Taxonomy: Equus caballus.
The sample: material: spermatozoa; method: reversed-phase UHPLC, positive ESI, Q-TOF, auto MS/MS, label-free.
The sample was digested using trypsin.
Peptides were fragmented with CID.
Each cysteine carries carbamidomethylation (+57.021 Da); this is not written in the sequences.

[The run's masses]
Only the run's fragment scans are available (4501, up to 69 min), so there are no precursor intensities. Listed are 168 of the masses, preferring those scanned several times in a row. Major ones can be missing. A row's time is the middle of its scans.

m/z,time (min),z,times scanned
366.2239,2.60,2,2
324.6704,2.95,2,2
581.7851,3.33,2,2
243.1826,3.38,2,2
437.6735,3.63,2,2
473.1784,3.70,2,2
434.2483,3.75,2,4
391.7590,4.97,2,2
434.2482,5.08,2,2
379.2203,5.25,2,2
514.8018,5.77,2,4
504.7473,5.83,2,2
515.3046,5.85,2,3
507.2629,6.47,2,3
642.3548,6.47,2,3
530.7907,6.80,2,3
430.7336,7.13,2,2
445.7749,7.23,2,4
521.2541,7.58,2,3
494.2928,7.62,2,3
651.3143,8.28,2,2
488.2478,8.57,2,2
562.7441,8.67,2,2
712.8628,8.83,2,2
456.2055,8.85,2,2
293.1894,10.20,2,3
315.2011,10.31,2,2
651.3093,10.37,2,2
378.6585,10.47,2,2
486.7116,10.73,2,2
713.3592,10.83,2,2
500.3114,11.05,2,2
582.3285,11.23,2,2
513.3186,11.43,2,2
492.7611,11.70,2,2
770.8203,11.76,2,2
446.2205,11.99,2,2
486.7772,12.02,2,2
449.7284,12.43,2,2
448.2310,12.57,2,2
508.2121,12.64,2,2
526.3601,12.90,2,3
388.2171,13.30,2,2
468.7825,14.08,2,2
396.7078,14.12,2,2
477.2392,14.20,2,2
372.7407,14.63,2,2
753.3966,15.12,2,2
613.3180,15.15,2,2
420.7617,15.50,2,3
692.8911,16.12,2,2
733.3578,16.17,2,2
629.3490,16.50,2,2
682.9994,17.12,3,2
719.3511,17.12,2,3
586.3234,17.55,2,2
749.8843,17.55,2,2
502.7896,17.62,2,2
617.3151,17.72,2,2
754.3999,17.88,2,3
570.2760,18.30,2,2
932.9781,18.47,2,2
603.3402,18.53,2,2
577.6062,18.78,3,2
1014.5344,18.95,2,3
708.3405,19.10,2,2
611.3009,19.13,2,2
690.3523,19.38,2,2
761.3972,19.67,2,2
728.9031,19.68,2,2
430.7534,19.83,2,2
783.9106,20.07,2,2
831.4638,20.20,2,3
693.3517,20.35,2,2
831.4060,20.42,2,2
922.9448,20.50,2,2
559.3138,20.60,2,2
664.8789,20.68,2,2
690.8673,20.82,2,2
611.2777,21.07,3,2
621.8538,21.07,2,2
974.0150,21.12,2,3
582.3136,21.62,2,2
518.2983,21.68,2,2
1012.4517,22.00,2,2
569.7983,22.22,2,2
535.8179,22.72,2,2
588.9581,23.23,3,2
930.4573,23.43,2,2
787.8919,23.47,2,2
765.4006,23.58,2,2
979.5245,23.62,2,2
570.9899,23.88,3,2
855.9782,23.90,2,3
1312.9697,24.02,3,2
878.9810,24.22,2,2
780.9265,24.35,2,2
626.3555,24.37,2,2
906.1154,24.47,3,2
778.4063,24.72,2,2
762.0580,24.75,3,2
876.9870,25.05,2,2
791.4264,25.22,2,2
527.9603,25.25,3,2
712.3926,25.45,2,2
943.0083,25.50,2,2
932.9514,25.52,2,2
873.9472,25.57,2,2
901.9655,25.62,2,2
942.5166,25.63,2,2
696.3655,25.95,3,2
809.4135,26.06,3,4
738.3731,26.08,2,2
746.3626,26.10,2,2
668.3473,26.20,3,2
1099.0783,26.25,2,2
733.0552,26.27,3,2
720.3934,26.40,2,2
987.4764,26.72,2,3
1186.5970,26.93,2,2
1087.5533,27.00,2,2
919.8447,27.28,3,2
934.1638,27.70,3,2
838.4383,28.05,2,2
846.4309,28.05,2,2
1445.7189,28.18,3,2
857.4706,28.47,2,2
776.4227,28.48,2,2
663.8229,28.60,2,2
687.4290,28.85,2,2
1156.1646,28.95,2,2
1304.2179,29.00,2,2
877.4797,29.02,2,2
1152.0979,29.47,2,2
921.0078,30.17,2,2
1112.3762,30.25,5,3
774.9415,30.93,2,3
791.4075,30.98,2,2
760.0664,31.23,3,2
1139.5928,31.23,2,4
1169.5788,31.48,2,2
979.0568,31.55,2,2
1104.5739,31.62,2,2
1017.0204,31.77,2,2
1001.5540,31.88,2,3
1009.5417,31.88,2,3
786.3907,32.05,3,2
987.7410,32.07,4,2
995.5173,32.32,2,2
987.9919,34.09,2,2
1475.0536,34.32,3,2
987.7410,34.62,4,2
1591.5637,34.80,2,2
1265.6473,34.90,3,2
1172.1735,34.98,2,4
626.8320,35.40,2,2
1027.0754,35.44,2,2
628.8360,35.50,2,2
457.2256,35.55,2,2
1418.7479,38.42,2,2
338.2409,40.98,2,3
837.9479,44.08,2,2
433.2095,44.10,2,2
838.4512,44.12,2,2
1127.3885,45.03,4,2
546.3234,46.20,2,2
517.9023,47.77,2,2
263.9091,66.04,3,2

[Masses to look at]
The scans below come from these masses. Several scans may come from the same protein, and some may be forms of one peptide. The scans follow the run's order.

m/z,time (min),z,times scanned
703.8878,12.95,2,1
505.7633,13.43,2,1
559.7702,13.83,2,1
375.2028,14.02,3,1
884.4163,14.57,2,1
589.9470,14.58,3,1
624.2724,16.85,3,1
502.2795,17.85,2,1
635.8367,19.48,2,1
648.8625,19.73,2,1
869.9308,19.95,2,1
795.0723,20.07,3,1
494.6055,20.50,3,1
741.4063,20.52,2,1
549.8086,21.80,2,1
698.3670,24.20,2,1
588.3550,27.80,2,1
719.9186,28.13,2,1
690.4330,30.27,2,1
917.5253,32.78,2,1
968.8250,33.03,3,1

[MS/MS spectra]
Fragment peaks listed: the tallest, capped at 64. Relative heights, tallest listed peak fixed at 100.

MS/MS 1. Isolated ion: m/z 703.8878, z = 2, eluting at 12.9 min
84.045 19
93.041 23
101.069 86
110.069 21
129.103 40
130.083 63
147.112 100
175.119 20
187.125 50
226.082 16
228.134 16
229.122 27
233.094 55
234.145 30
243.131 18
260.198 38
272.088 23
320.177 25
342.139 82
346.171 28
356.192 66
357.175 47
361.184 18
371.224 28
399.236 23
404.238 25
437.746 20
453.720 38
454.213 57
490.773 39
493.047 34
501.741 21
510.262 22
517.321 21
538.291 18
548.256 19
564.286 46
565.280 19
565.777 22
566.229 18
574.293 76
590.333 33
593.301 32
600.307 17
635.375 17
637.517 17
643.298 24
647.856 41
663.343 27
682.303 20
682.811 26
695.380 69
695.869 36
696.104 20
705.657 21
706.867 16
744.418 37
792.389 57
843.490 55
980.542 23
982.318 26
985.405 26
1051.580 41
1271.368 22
Peptide matches:
  LNQAHVEVQQLK [99%]
From: Outer dense fiber protein 2 (ODF2, A0A3Q2H439)
Fragment ions: {"y1+": 147.112, "immonium Q": 101.069, "b10++": 574.293, "parent-NH3++": 695.380, "b3+": 356.192, "y1-NH3+": 130.083, "b7+": 792.389, "y7+": 843.490, "EVQ internal": 357.175, "b5+": 564.286, "y9+": 1051.580, "y1-H2O+": 129.103, "y8++": 490.773, "y2+": 260.198, "y6+": 744.418, "y10++": 590.333, "y3-NH3+": 371.224, "b6+": 663.343, "y8+": 980.542, "b10-NH3++": 565.777, "b9++": 510.262, "b9-NH3++": 501.741, "immonium H": 110.069, "b10-H2O++": 565.280, "immonium E-H2O": 84.045, "b2+": 228.134}

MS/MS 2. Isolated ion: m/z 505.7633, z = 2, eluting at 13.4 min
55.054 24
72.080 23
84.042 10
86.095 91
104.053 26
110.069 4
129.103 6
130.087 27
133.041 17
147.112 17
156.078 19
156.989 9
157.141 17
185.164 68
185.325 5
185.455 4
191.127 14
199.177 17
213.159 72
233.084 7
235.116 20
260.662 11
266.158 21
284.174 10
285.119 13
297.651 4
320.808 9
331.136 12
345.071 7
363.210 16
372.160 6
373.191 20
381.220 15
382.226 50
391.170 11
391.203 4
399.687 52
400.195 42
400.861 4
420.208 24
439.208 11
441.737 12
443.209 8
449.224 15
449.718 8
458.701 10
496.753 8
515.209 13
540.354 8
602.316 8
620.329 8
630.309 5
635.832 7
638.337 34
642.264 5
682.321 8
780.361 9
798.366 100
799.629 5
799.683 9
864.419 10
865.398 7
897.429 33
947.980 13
Peptide matches:
  LVCAWPHK [99%]
From: Disintegrin and metalloproteinase domain-containing protein 5-like (A0A3Q2LQL9)
Fragment ions: {"y6+": 798.366, "immonium L/I": 86.095, "b2+": 213.159, "a2+": 185.164, "y6++": 399.687, "y5+": 638.337, "y7+": 897.429, "y1-NH3+": 130.087, "immonium V": 72.080, "y2-H2O+": 266.158, "PH internal": 235.116, "b3+": 373.191, "y1+": 147.112, "immonium C(cam)": 133.041, "y3-H2O+": 363.210, "y7++": 449.224, "y3+": 381.220, "CAWP internal": 515.209, "y6-NH3++": 391.170, "y2+": 284.174, "b7+": 864.419, "parent-H2O++": 496.753, "y1-H2O+": 129.103, "b5+": 630.309, "immonium H": 110.069}

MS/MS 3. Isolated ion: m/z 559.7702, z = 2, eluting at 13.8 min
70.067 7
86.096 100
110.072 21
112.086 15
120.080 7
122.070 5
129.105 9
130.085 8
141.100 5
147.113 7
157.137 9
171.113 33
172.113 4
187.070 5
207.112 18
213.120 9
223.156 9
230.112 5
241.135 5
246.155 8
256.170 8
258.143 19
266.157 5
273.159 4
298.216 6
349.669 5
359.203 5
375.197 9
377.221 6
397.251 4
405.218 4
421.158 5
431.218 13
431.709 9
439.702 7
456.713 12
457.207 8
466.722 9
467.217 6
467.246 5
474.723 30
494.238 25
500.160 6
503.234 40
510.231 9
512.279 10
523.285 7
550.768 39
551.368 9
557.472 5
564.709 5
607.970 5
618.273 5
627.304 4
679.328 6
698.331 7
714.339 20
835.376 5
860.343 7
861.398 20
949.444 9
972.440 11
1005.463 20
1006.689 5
Peptide matches:
  LGSFSDDLHK [90%]
From: Ciliary microtubule associated protein 1A (CIMAP1A, F7E390)
Fragment ions: {"immonium L/I": 86.096, "y9++": 503.234, "parent-H2O++": 550.768, "b2+": 171.113, "y8++": 474.723, "y9-H2O++": 494.238, "immonium H": 110.072, "y7+": 861.398, "y9+": 1005.463, "y6+": 714.339, "b3+": 258.143, "b9+": 972.440, "y4+": 512.279, "y1-NH3+": 130.085, "immonium F": 120.080, "y1+": 147.113, "b8+": 835.376, "y3+": 397.251, "y5+": 627.304, "b4+": 405.218}

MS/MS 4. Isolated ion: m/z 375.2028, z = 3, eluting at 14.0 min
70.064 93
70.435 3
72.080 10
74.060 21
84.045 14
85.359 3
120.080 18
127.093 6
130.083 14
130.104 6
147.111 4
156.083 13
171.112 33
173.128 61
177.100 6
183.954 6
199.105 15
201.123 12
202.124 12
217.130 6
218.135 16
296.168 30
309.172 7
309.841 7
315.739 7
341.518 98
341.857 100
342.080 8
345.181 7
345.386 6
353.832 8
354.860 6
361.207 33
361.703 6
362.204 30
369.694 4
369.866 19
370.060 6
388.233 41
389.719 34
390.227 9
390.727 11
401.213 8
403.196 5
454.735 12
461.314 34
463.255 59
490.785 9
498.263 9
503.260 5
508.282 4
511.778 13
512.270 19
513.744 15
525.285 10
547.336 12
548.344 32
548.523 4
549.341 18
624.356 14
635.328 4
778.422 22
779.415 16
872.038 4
Peptide matches:
  TPFGPVHVNR [99%]
From: Radial spoke head protein 9 homolog (RSPH9, A0A9L0TK33)
Fragment ions: {"immonium P": 70.064, "y8++": 463.255, "y3+": 388.233, "y7++": 389.719, "y6++": 361.207, "a2+": 171.112, "y7+": 778.422, "a1+": 74.060, "immonium F": 120.080, "b2+": 199.105, "y5+": 624.356, "y9++": 511.778, "y8-NH3++": 454.735, "y4+": 525.285, "immonium V": 72.080, "y8+++": 309.172, "y9-NH3++": 503.260, "b4+": 403.196, "PFGPVH internal": 635.328}

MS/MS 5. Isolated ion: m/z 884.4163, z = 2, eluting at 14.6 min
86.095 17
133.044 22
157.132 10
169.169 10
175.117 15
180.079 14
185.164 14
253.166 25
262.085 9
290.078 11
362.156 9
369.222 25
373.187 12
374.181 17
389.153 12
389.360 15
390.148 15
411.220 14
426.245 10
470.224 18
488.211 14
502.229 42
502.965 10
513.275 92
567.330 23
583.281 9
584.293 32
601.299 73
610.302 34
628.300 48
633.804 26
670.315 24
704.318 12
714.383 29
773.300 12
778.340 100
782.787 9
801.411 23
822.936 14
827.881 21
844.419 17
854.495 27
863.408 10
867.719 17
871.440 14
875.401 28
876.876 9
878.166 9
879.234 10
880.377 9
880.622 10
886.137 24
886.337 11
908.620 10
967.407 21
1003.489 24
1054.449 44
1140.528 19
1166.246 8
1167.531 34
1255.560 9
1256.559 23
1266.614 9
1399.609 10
Peptide matches:
  IVCEVLSSDHDSGPPR [99%]
From: Rhophilin associated tail protein 1 (ROPN1, F6VE27)
Fragment ions: {"y14++": 778.340, "y5+": 513.275, "b5+": 601.299, "y6+": 628.300, "y10+": 1054.449, "b4+": 502.229, "y11+": 1167.531, "b6+": 714.383, "parent-H2O++": 875.401, "y12++": 633.804, "y3+": 369.222, "b7+": 801.411, "immonium C(cam)": 133.044, "y15++": 827.881, "y9+": 967.407, "b10+": 1140.528, "immonium L/I": 86.095, "y1+": 175.117, "a2+": 185.164, "b3+": 373.187, "CE internal": 290.078, "b13+": 1399.609, "y4+": 426.245, "b5-H2O+": 583.281, "b11+": 1255.560, "CE-CO internal": 262.085, "y12+": 1266.614, "y8+": 880.377}

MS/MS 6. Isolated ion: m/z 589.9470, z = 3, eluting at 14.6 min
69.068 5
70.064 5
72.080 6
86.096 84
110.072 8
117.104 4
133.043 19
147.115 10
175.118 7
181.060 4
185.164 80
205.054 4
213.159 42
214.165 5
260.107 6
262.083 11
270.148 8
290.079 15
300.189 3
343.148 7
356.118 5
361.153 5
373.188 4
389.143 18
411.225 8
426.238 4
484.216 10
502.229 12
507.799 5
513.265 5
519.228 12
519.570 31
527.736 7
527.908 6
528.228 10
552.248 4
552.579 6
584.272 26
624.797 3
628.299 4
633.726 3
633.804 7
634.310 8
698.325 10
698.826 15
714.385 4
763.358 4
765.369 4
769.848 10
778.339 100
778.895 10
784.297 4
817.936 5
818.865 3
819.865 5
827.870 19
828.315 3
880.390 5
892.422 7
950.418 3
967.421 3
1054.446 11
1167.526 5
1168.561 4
Same neutral mass as scan 5, in a different charge state and at about the same time. Recurring here: that scan's y6+, y8+, y9+, y10+, y11+, y12++, y14++ and y15++.
Peptide matches:
  IVCEVLSSDHDSGPPR [99%]
From: Rhophilin associated tail protein 1 (ROPN1, F6VE27)
Fragment ions: {"y14++": 778.339, "immonium L/I": 86.096, "a2+": 185.164, "b2+": 213.159, "y11++": 584.272, "immonium C(cam)": 133.043, "y15++": 827.870, "y13++ iso1": 698.826, "CE internal": 290.079, "y14+++": 519.228, "b4+": 502.229, "CE-CO internal": 262.083, "y10+": 1054.446, "y13++": 698.325, "y9++": 484.216, "y12++ iso1": 634.310, "immonium H": 110.072, "y1+": 175.118, "y10++": 527.736, "y12++": 633.804, "immonium V": 72.080, "y15+++ iso1": 552.579, "VC internal": 260.107, "y5+": 513.265, "immonium P": 70.064, "y8+": 880.390, "y11+": 1167.526, "b6+": 714.385, "b3+": 373.188, "y7+": 765.369, "y15+++": 552.248, "y6+": 628.299, "y4+": 426.238, "y9+": 967.421, "y15-H2O++": 818.865, "y12-H2O++": 624.797, "VLS internal": 300.189}

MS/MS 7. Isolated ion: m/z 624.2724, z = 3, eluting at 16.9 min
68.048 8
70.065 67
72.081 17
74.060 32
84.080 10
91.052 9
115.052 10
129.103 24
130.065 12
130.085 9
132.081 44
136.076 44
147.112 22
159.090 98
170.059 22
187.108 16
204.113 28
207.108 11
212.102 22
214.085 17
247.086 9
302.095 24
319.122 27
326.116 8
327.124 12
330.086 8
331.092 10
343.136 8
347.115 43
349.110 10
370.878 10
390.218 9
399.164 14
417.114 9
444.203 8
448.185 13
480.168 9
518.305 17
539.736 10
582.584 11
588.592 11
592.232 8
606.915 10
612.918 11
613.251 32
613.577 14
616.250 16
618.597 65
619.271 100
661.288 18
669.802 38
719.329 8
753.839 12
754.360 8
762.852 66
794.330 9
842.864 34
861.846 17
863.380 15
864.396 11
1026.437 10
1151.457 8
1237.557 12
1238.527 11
Peptide matches:
  WCSVTPNYDDDKGWK [99%]
From: Fibronectin type-II domain-containing protein (A0A3Q2IDD1)
Fragment ions: {"y10++": 619.271, "immonium W": 159.090, "immonium P": 70.065, "y13++": 762.852, "parent-NH3+++": 618.597, "immonium Y": 136.076, "b2+": 347.115, "y11++": 669.802, "y14++": 842.864, "y1++": 74.060, "a2+": 319.122, "y1-H2O+": 129.103, "PN internal": 212.102, "y1+": 147.112, "y11-NH3++": 661.288, "immonium V": 72.081, "y4+": 518.305, "SV internal": 187.108, "b5-H2O+": 616.250, "y7+": 863.380, "CSVT internal": 448.185, "y13-H2O++": 753.839, "y10+": 1237.557, "y8+": 1026.437, "immonium K-NH3": 84.080, "y1-NH3+": 130.085, "y3+": 390.218, "y12++": 719.329}

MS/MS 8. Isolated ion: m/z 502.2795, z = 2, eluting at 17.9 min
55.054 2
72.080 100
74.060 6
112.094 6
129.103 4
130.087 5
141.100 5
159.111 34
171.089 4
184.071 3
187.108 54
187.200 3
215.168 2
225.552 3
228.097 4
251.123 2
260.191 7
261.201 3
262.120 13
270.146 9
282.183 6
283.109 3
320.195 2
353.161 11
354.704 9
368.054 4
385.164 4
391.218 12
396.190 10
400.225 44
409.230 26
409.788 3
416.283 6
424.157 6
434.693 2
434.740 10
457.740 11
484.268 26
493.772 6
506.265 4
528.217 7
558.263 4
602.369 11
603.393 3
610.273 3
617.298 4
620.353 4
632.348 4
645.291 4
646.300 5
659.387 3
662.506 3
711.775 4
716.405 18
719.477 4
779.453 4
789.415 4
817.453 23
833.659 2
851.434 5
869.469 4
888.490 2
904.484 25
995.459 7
Peptide matches:
  VSTGGWGVIK [99%]
From: Jacalin-type lectin domain-containing protein (A0A3Q2GSZ5)
Fragment ions: {"immonium V": 72.080, "b2+": 187.108, "y8-H2O++": 400.225, "a2+": 159.111, "y8++": 409.230, "y9+": 904.484, "y8+": 817.453, "y7+": 716.405, "y5+": 602.369, "b3-H2O+": 270.146, "y2+": 260.191, "parent-NH3++": 493.772, "immonium T": 74.060, "y4+": 416.283, "y1-NH3+": 130.087, "y1-H2O+": 129.103, "b7+": 645.291, "a7+": 617.298, "y6+": 659.387}

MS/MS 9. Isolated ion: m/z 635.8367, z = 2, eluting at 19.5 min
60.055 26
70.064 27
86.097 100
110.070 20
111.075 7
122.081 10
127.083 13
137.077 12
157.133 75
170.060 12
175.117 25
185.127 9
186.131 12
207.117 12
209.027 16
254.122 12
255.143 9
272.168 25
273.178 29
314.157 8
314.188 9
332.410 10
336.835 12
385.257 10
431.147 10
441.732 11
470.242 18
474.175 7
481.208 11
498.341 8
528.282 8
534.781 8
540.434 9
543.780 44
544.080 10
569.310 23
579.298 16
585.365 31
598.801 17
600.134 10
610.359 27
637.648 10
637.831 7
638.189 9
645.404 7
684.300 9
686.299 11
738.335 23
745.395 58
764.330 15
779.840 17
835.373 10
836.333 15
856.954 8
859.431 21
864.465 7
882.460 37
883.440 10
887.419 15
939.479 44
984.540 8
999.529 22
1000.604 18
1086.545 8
Peptide matches:
  LAFGHCSLLPR [99%]
From: Latherin (LATH, P82615)
Fragment ions: {"immonium L/I": 86.097, "a2+": 157.133, "y6+": 745.395, "y8+": 939.479, "y9++": 543.780, "y7+": 882.460, "y5+": 585.365, "immonium P": 70.064, "y2+": 272.168, "y1+": 175.117, "immonium H": 110.070, "y8++": 470.242, "y10++": 579.298, "b6+": 686.299, "y7++": 441.732, "y3+": 385.257, "b2+": 185.127, "b3-H2O+": 314.188, "y2-NH3+": 255.143, "y9-H2O++": 534.781, "y4+": 498.341, "y9+": 1086.545, "y7-H2O+": 864.465}

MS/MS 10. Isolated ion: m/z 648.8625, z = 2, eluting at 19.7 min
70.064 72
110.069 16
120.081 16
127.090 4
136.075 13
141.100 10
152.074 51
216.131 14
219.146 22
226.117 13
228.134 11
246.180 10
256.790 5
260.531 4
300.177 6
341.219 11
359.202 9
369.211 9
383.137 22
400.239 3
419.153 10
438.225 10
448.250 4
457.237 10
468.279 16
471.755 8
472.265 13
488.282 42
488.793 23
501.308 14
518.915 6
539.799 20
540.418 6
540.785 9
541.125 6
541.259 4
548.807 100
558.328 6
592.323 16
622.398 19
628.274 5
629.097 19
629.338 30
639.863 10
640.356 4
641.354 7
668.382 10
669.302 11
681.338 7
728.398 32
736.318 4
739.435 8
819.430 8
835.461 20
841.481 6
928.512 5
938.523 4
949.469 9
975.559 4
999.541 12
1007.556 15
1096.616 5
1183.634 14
Peptide matches:
  ISPASLVAQASPR [99%]
From: Sperm microtubule associated protein 2 (SPMAP2, A0A9L0SD37)
Fragment ions: {"y11++": 548.807, "immonium P": 70.064, "y7+": 728.398, "y6+": 629.338, "y11-H2O++": 539.799, "PASLV internal": 468.279, "y12++": 592.323, "b11-H2O+": 1007.556, "y12+": 1183.634, "y10+": 999.541, "a4+": 341.219, "parent-H2O++": 639.863, "b5-H2O+": 438.225, "b7+": 668.382, "y3+": 359.202, "b4+": 369.211, "b8+": 739.435, "y8+": 841.481, "y9+": 928.512, "y11+": 1096.616, "y5-NH3+": 541.259, "b10+": 938.523, "parent-NH3++": 640.356}

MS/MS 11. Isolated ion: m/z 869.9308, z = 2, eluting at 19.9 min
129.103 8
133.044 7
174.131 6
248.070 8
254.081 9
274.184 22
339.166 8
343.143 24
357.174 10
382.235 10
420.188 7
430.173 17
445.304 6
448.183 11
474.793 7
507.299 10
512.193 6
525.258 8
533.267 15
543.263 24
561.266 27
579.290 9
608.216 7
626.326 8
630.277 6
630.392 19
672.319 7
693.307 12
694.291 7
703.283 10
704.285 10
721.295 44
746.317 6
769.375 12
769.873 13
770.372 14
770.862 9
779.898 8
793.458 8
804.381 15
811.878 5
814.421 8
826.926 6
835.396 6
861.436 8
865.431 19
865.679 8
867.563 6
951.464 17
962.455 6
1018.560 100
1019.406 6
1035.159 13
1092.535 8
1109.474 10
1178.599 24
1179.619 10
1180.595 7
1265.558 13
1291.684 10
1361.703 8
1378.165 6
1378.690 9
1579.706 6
Peptide matches:
  LSCSLCPQYSVAVVR [99%]
From: Radial spoke head 6 homolog A (RSPH6A, A0A5F5PIM7)
Fragment ions: {"y9+": 1018.560, "b6+": 721.295, "b5+": 561.266, "y10+": 1178.599, "b5-H2O+": 543.263, "b3-H2O+": 343.143, "y2+": 274.184, "y6+": 630.392, "b4-H2O+": 430.173, "y14-H2O++": 804.381, "y13++ iso1": 770.372, "y13++": 769.873, "a6+": 693.307, "b4+": 448.183, "y11+": 1291.684, "b9+": 1109.474, "b6-H2O+": 703.283, "y12+": 1378.690, "SC internal": 248.070, "y7+": 793.458, "y12-NH3+": 1361.703, "parent-NH3++": 861.436, "immonium C(cam)": 133.044, "a4+": 420.188}

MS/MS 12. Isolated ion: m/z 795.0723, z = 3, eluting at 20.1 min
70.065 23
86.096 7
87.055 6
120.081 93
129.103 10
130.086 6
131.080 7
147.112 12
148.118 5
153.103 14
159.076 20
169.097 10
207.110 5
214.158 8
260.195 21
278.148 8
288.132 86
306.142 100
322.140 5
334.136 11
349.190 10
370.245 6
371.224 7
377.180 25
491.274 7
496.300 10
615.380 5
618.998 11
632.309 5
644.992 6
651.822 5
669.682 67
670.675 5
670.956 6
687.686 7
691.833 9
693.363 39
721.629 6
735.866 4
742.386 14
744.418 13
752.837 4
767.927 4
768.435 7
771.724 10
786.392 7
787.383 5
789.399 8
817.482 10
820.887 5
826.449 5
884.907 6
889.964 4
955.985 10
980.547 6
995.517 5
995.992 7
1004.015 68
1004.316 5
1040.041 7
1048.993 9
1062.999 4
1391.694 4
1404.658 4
Relative to scan 1, the neutral mass is about 976.43 Da heavier. Recurring here: scan 1's y1+, y2+, y6+ and y8+.
Peptide matches:
  ASFAPMEDKLNQAHVEVQQLK [99%]
From: Outer dense fiber protein 2 (ODF2, A0A3Q2H439)
Fragment ions: {"b3+": 306.142, "immonium F": 120.081, "b3-H2O+": 288.132, "y17++": 1004.015, "b4+": 377.180, "immonium P": 70.065, "y2+": 260.195, "b2+": 159.076, "y6+": 744.418, "y1+": 147.112, "y1-H2O+": 129.103, "AP internal": 169.097, "a3+": 278.148, "parent-NH3+++": 789.399, "a2+": 131.080, "y3-NH3+": 371.224, "immonium L/I": 86.096, "y13++ iso1": 768.435, "y8+": 980.547, "y3-H2O+": 370.245, "b16++": 884.907, "y1-NH3+": 130.086, "immonium N": 87.055, "y5+": 615.380, "y13++": 767.927, "y15++": 889.964}

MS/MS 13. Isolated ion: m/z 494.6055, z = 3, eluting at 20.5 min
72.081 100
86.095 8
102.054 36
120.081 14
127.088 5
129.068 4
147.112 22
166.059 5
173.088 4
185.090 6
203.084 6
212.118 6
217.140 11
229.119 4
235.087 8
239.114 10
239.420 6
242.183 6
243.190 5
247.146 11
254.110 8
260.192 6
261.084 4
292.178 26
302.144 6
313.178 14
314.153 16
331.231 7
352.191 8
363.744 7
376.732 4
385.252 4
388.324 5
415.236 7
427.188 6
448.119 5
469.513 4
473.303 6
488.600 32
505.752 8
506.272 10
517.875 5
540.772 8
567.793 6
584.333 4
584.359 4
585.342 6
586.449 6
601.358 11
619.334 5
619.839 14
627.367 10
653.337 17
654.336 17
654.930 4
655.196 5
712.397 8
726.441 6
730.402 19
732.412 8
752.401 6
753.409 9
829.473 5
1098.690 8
Peptide matches:
  THLPGFVEQAAALK [99%]
From: Peroxiredoxin-5 (A0A9L0TGT9)
Fragment ions: {"immonium V": 72.081, "immonium E": 102.054, "parent-H2O+++": 488.600, "y1+": 147.112, "y7+": 730.402, "b6+": 653.337, "immonium F": 120.081, "y6+": 601.358, "b5+": 506.272, "b2+": 239.114, "b3+": 352.191, "y7-H2O+": 712.397, "b10++": 540.772, "immonium L/I": 86.095, "y8++": 415.236, "y3+": 331.231, "PGF internal": 302.144, "b11-NH3++": 567.793, "y5+": 473.303, "b7+": 752.401, "y2-H2O+": 242.183, "y2+": 260.192, "y8+": 829.473, "y6-NH3+": 584.333, "y4-NH3+": 385.252}

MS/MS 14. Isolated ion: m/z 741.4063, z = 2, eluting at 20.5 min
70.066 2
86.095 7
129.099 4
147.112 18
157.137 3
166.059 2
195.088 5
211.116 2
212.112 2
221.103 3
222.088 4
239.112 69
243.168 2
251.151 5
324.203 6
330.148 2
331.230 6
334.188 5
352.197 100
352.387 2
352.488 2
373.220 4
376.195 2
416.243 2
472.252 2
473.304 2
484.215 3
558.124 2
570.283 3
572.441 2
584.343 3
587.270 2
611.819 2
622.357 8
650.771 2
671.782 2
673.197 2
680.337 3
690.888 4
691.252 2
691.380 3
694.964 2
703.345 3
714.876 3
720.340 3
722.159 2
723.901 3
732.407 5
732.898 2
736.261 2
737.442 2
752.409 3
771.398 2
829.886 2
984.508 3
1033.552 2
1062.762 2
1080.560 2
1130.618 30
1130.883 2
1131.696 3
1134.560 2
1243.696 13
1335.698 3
Same neutral mass as scan 13, at another charge and at about the same time. The peaks in common include scan 13's b2+, b3+, b7+, y1+, y3+ and y5+.
Peptide matches:
  THLPGFVEQAAALK [99%]
From: Peroxiredoxin-5 (A0A9L0TGT9)
Fragment ions: {"b3+": 352.197, "b2+": 239.112, "y11+": 1130.618, "y1+": 147.112, "y12+": 1243.696, "y12++": 622.357, "immonium L/I": 86.095, "a3+": 324.203, "y3+": 331.230, "b3-H2O+": 334.188, "HL internal": 251.151, "parent-H2O++": 732.407, "y13++": 690.888, "b13+": 1335.698, "b7+": 752.409, "b2-H2O+": 221.103, "y6-NH3+": 584.343, "immonium P": 70.066, "b10+": 1080.560, "y5+": 473.304, "b12++": 611.819, "y2-NH3+": 243.168, "parent-NH3++": 732.898, "a2+": 211.116, "y10+": 1033.552, "b11-NH3+": 1134.560}

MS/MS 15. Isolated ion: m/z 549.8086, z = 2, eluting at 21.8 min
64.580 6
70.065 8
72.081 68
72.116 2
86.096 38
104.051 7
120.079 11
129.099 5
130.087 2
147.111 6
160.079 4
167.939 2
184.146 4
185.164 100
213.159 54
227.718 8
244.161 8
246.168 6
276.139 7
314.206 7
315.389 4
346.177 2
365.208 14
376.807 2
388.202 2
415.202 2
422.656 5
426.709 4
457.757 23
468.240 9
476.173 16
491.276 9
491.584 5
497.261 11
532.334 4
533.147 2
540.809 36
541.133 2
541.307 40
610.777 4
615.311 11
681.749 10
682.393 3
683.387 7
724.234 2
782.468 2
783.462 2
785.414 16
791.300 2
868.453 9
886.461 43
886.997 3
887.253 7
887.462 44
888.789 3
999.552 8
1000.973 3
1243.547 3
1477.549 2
Peptide matches:
  VLTGIFGTYK [99%]
From: Jacalin-type lectin domain-containing protein (A0A3Q2GSZ5)
Fragment ions: {"a2+": 185.164, "immonium V": 72.081, "b2+": 213.159, "y8+ iso1": 887.462, "y8+": 886.461, "parent-H2O++ iso1": 541.307, "immonium L/I": 86.096, "parent-H2O++": 540.809, "y7+": 785.414, "y5+": 615.311, "immonium F": 120.079, "y4+": 468.240, "y8-H2O+": 868.453, "y9-H2O++": 491.276, "y9+": 999.552, "b3+": 314.206, "y1+": 147.111, "y1-NH3+": 130.087}

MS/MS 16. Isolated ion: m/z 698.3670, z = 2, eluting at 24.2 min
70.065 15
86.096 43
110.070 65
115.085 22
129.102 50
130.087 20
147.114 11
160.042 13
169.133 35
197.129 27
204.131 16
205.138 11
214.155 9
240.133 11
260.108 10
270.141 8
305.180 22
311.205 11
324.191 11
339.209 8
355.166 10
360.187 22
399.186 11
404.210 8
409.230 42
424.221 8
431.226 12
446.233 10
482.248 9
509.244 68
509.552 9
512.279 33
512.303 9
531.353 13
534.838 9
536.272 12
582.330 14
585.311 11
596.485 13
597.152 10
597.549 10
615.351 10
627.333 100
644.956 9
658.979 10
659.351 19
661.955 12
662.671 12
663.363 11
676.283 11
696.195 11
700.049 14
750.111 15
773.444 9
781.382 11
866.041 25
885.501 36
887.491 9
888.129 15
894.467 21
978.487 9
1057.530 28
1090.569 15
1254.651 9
Peptide matches:
  AAPVYLWWPHR [99%]
From: Disintegrin and metalloproteinase domain-containing protein 20-like (A0A3Q2HAU9)
Fragment ions: {"y9++": 627.333, "immonium H": 110.070, "immonium L/I": 86.096, "y3+": 409.230, "y7+": 1057.530, "PVY internal": 360.187, "a2+": 115.085, "y6+": 894.467, "PVYLW internal": 659.351, "immonium P": 70.065, "APVY internal": 431.226, "a4+": 311.205, "b3+": 240.133, "y5+": 781.382, "b6+": 615.351, "b4+": 339.209}

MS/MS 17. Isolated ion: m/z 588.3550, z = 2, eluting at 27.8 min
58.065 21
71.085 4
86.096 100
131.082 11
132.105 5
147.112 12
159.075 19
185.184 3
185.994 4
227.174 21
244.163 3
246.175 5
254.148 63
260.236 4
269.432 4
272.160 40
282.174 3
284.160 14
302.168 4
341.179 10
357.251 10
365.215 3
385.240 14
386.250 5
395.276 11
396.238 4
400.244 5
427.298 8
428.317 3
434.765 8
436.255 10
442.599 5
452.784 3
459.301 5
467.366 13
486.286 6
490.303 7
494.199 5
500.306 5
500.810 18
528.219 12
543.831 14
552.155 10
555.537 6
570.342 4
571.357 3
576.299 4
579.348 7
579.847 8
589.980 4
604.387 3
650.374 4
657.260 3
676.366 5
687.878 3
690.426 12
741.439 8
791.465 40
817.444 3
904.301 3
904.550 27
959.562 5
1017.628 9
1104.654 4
Peptide matches:
  ASLLTSLMLVK [99%]
From: Radial spoke head protein 9 homolog (RSPH9, A0A9L0TK33)
Fragment ions: {"immonium L/I": 86.096, "b3-H2O+": 254.148, "b3+": 272.160, "y7+": 791.465, "y8+": 904.550, "LL internal": 227.174, "b2+": 159.075, "y9-NH3++": 500.810, "y10-H2O++": 543.831, "b4+": 385.240, "LTS-H2O internal": 284.160, "y1+": 147.112, "y6+": 690.426, "a2+": 131.082, "y9+": 1017.628, "parent-NH3++": 579.847, "y4+": 490.303, "parent-H2O++": 579.348, "b5+": 486.286, "y9-H2O++": 500.306, "LTS internal": 302.168, "y7++": 396.238, "y10+": 1104.654, "a3+": 244.163, "y8++": 452.784, "b8+": 817.444}

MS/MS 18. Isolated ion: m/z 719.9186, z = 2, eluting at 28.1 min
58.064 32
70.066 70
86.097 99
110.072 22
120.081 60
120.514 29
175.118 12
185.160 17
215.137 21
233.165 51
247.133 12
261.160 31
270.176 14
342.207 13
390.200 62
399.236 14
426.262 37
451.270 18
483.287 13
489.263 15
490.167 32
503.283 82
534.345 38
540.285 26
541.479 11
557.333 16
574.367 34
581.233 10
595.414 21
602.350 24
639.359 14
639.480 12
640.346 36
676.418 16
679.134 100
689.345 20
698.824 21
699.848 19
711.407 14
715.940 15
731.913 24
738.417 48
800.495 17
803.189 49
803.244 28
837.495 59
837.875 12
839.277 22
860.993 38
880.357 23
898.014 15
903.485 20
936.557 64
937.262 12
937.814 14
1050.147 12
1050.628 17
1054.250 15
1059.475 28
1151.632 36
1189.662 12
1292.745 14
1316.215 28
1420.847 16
Peptide matches:
  FLELVVVVDHLR [99%]
From: ADAM metallopeptidase domain 20 (ADAM20, A0A5F5Q3N8)
Fragment ions: {"immonium L/I": 86.097, "b4+": 503.283, "y8+": 936.557, "b3+": 390.200, "immonium F": 120.081, "y7+": 837.495, "a2+": 233.165, "y6+": 738.417, "b10+": 1151.632, "b2+": 261.160, "y4+": 540.285, "b5+": 602.350, "immonium H": 110.072, "b7+": 800.495, "parent-NH3++": 711.407, "y5+": 639.359, "y1+": 175.118}

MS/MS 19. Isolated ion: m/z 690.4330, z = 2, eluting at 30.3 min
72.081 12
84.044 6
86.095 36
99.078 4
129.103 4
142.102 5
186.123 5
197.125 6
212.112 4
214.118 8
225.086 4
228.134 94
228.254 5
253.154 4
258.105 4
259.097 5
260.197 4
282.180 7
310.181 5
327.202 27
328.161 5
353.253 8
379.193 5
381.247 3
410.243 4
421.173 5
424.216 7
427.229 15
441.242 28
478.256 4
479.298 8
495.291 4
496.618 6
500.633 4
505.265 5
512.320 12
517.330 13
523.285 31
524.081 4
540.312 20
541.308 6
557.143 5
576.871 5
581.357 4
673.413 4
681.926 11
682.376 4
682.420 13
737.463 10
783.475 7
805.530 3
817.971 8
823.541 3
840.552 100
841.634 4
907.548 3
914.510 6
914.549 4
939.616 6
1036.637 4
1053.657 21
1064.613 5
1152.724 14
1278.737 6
Peptide matches:
  LNVNVPLIGSLLK [99%]
From: BPI fold-containing family A member 1 (LOC100068890, F7AX88)
Fragment ions: {"y8+": 840.552, "b2+": 228.134, "immonium L/I": 86.095, "b5-NH3+": 523.285, "b4+": 441.242, "b3+": 327.202, "y10+": 1053.657, "b5+": 540.312, "NVNV internal": 427.229, "y11+": 1152.724, "y5+": 517.330, "a5+": 512.320, "immonium V": 72.081, "parent-NH3++": 681.926, "NV internal": 214.118, "b4-NH3+": 424.216, "y9+": 939.616, "b3-NH3+": 310.181, "NV-CO internal": 186.123, "NVN internal": 328.161, "y11++": 576.871, "y1-H2O+": 129.103, "y10-NH3+": 1036.637, "y2+": 260.197, "PLIG internal": 381.247, "y8-NH3+": 823.541}

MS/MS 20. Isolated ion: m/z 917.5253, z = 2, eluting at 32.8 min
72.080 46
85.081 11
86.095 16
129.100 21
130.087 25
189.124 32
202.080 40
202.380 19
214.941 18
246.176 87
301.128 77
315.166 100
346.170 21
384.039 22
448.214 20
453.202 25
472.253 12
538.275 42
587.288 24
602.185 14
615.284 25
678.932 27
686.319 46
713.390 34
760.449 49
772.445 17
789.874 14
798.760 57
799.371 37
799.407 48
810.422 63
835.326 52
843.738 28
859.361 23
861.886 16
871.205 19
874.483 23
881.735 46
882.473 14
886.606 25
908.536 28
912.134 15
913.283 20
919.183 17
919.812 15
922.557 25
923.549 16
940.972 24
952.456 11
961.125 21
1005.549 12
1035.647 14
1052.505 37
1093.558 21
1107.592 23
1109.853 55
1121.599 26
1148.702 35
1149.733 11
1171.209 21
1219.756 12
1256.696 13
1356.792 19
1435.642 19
Peptide matches:
  NSIYHALLYSILTVVK [99%]
From: Tetratricopeptide repeat domain 39D (TTC39D, F6WXM7)
Fragment ions: {"b3+": 315.166, "y2+": 246.176, "y13++": 760.449, "b7+": 799.407, "immonium V": 72.080, "b6+": 686.319, "b9++": 538.275, "b2+": 202.080, "y10+": 1148.702, "parent-H2O++": 908.536, "b5+": 615.284, "y1-NH3+": 130.087, "y8+": 922.557, "a5+": 587.288, "y1-H2O+": 129.100, "y12+": 1356.792, "immonium L/I": 86.095, "y9+": 1035.647, "y11+": 1219.756}

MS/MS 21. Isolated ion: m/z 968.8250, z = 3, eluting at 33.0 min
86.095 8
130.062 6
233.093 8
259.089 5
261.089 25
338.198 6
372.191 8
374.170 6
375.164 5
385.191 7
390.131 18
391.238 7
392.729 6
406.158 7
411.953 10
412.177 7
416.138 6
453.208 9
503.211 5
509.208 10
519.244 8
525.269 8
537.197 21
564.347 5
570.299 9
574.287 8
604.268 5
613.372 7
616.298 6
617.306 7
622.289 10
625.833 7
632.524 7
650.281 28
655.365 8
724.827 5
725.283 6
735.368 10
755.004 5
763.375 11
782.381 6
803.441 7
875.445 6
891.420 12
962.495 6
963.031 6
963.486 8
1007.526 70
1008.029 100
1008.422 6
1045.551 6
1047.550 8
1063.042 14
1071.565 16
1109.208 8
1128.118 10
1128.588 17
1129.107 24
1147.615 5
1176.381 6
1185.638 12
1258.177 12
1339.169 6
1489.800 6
Peptide matches:
  MEEFLLQPGEQILMVTGWHTLYLR [90%]
From: Jacalin-type lectin domain-containing protein (A0A3Q2GSZ5)
Fragment ions: {"y17++ iso1": 1008.029, "y17++": 1007.526, "b5+": 650.281, "b2+": 261.089, "b4+": 537.197, "b3+": 390.131, "y9-H2O+": 1128.588, "y18++": 1071.565, "y18-NH3++": 1063.042, "b7+": 891.420, "y21++": 1258.177, "b6+": 763.375, "a6+": 735.368, "a5+": 622.289, "EEFL internal": 519.244, "immonium L/I": 86.095, "a2+": 233.093, "EEF internal": 406.158, "QPGE internal": 412.177, "y8+": 1045.551, "y12+": 1489.800, "y6-H2O++": 392.729, "y4+": 564.347, "EE internal": 259.089}

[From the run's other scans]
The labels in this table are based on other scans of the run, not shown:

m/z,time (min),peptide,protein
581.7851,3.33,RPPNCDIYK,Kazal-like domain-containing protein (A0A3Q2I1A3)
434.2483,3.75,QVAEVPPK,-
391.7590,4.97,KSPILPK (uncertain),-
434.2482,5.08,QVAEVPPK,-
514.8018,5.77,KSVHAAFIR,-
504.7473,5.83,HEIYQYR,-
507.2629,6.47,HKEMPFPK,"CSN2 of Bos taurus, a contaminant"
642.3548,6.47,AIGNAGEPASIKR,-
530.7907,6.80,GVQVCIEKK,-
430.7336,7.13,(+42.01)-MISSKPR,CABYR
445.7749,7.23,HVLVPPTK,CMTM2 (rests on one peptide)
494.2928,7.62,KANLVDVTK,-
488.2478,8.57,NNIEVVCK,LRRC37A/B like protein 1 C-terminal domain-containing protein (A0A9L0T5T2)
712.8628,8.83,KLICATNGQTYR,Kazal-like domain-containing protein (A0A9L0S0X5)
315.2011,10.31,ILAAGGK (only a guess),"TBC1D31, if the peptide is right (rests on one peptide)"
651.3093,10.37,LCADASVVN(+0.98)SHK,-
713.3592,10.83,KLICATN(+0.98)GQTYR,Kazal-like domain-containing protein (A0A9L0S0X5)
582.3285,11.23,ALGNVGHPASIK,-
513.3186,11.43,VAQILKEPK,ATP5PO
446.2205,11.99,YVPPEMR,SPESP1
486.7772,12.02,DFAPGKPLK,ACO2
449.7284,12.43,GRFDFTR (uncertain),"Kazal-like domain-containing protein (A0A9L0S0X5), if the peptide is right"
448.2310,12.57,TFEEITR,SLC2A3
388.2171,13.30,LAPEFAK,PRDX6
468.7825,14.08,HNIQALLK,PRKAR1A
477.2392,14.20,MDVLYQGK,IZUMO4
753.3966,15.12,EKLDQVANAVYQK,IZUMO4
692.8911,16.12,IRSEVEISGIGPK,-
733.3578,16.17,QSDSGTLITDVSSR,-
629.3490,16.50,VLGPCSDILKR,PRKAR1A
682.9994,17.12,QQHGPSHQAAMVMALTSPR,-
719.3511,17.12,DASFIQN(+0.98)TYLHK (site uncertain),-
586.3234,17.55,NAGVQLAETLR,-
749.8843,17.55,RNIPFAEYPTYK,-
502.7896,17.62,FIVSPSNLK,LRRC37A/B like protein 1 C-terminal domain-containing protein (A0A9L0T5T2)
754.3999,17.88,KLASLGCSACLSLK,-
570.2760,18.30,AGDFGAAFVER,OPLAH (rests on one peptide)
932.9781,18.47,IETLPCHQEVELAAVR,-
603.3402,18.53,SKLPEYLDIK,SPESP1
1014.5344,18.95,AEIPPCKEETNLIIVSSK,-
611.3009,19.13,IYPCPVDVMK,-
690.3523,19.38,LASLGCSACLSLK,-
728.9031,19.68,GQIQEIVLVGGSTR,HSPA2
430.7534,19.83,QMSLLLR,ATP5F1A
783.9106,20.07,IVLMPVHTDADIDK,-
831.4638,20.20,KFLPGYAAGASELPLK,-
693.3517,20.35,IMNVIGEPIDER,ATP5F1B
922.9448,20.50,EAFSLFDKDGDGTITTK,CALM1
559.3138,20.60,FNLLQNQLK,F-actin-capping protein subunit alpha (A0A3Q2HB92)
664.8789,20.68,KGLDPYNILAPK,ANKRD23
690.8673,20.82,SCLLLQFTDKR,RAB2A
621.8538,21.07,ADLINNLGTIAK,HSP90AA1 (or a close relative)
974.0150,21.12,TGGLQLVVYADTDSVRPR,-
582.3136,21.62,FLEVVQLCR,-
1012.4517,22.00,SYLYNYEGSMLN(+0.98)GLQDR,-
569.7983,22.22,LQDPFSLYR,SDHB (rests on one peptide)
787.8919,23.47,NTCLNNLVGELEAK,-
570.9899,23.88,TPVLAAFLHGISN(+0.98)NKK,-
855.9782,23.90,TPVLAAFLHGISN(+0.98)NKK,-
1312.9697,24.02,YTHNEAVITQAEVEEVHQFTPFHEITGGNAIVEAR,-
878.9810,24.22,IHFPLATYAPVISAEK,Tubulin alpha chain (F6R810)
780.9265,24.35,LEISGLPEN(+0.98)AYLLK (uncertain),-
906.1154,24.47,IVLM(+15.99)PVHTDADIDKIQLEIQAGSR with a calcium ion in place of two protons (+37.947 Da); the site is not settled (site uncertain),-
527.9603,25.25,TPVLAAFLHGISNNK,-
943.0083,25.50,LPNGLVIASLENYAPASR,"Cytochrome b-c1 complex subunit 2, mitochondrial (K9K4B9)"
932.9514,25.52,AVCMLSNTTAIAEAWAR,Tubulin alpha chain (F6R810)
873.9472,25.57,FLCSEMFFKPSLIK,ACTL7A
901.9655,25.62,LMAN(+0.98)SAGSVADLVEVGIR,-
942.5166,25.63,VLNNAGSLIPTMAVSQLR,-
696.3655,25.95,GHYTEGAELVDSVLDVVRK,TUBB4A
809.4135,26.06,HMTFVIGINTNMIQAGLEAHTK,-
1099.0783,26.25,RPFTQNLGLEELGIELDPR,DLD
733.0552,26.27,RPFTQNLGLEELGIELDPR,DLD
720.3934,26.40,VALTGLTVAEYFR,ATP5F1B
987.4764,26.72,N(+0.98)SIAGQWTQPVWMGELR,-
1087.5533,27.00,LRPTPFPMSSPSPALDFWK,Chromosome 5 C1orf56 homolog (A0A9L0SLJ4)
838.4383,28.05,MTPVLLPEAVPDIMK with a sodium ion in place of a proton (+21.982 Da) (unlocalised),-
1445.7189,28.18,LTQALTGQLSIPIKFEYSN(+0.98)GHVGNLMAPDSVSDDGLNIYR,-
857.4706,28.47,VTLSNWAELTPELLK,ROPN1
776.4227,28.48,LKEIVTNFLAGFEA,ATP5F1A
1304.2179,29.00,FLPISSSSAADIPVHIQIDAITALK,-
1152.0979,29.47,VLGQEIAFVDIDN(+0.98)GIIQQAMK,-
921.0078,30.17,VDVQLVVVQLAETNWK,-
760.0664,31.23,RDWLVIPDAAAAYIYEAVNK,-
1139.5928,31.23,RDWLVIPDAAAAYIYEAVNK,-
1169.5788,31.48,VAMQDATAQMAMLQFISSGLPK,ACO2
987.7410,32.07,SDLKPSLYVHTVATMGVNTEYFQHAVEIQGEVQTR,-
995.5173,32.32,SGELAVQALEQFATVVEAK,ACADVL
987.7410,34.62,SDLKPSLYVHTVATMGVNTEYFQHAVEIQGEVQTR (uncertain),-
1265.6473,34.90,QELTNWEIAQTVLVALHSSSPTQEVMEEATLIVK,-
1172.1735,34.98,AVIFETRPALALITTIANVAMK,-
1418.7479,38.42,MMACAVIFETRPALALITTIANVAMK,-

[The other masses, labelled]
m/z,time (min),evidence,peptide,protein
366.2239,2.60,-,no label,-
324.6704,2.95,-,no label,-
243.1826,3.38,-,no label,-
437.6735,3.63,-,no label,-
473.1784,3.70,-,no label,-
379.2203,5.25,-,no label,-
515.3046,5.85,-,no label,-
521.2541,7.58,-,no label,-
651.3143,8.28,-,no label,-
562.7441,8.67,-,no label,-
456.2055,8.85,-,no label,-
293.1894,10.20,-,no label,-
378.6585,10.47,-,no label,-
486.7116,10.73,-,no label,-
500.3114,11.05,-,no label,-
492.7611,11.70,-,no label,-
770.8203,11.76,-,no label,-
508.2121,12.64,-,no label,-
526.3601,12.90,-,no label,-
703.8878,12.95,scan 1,LNQAHVEVQQLK,ODF2
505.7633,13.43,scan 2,LVCAWPHK,Disintegrin and metalloproteinase domain-containing protein 5-like (A0A3Q2LQL9)
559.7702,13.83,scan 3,LGSFSDDLHK,CIMAP1A
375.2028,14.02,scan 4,TPFGPVHVNR,RSPH9
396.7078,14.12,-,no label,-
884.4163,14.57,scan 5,IVCEVLSSDHDSGPPR,ROPN1
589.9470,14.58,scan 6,IVCEVLSSDHDSGPPR,ROPN1
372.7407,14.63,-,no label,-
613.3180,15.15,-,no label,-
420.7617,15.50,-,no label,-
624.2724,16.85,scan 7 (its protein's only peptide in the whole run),WCSVTPNYDDDKGWK,Fibronectin type-II domain-containing protein (A0A3Q2IDD1) (rests on one peptide)
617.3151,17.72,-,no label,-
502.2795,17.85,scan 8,VSTGGWGVIK,Jacalin-type lectin domain-containing protein (A0A3Q2GSZ5)
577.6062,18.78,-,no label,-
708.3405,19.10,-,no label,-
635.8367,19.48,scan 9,LAFGHCSLLPR,LATH
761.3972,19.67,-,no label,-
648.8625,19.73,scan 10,ISPASLVAQASPR,SPMAP2
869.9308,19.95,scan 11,LSCSLCPQYSVAVVR,RSPH6A
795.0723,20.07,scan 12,ASFAPMEDKLNQAHVEVQQLK,ODF2
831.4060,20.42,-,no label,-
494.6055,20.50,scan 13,THLPGFVEQAAALK,Peroxiredoxin-5 (A0A9L0TGT9)
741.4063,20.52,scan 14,THLPGFVEQAAALK,Peroxiredoxin-5 (A0A9L0TGT9)
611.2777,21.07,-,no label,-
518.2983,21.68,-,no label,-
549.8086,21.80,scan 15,VLTGIFGTYK,Jacalin-type lectin domain-containing protein (A0A3Q2GSZ5)
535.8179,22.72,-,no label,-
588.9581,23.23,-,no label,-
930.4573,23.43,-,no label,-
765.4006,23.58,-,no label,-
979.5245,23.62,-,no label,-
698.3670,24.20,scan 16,AAPVYLWWPHR,Disintegrin and metalloproteinase domain-containing protein 20-like (A0A3Q2HAU9)
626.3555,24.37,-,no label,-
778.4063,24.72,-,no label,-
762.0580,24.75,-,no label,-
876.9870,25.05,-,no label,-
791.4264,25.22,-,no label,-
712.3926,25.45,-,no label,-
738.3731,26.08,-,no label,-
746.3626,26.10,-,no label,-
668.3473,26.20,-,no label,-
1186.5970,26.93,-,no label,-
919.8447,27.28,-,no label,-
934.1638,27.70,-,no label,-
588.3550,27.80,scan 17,ASLLTSLMLVK,RSPH9
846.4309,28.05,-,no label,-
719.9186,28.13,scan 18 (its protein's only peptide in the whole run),FLELVVVVDHLR,ADAM20 (rests on one peptide)
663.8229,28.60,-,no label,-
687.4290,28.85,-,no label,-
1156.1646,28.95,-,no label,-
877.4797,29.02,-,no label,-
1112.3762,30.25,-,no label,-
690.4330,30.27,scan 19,LNVNVPLIGSLLK,BPI fold-containing family A member 1 (F7AX88)
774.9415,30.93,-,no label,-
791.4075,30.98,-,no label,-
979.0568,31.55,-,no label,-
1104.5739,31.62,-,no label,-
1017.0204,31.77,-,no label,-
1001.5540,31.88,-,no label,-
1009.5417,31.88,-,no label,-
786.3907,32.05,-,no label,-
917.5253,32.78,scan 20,NSIYHALLYSILTVVK,TTC39D
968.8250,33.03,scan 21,MEEFLLQPGEQILMVTGWHTLYLR,Jacalin-type lectin domain-containing protein (A0A3Q2GSZ5)
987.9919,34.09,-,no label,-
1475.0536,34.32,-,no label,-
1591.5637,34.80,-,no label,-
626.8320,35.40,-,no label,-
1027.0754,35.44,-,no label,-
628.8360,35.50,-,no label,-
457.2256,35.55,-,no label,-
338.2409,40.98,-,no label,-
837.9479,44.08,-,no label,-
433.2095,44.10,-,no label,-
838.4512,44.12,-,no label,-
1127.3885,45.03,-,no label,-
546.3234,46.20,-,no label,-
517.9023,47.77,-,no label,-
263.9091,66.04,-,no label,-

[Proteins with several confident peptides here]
- Scans 1 and 12: 2 peptides of Outer dense fiber protein 2 (ODF2, A0A3Q2H439). These scans cover residues 596-616 of its 912 residues.
- Scans 4 and 17: 2 peptides of Radial spoke head protein 9 homolog (RSPH9, A0A9L0TK33). These scans cover residues 26-36 and 162-171 of its 416 residues.
- Scans 8, 15 and 21: 3 peptides of Jacalin-type lectin domain-containing protein (A0A3Q2GSZ5). These scans cover residues 182-191, 212-235 and 267-276 of its 302 residues.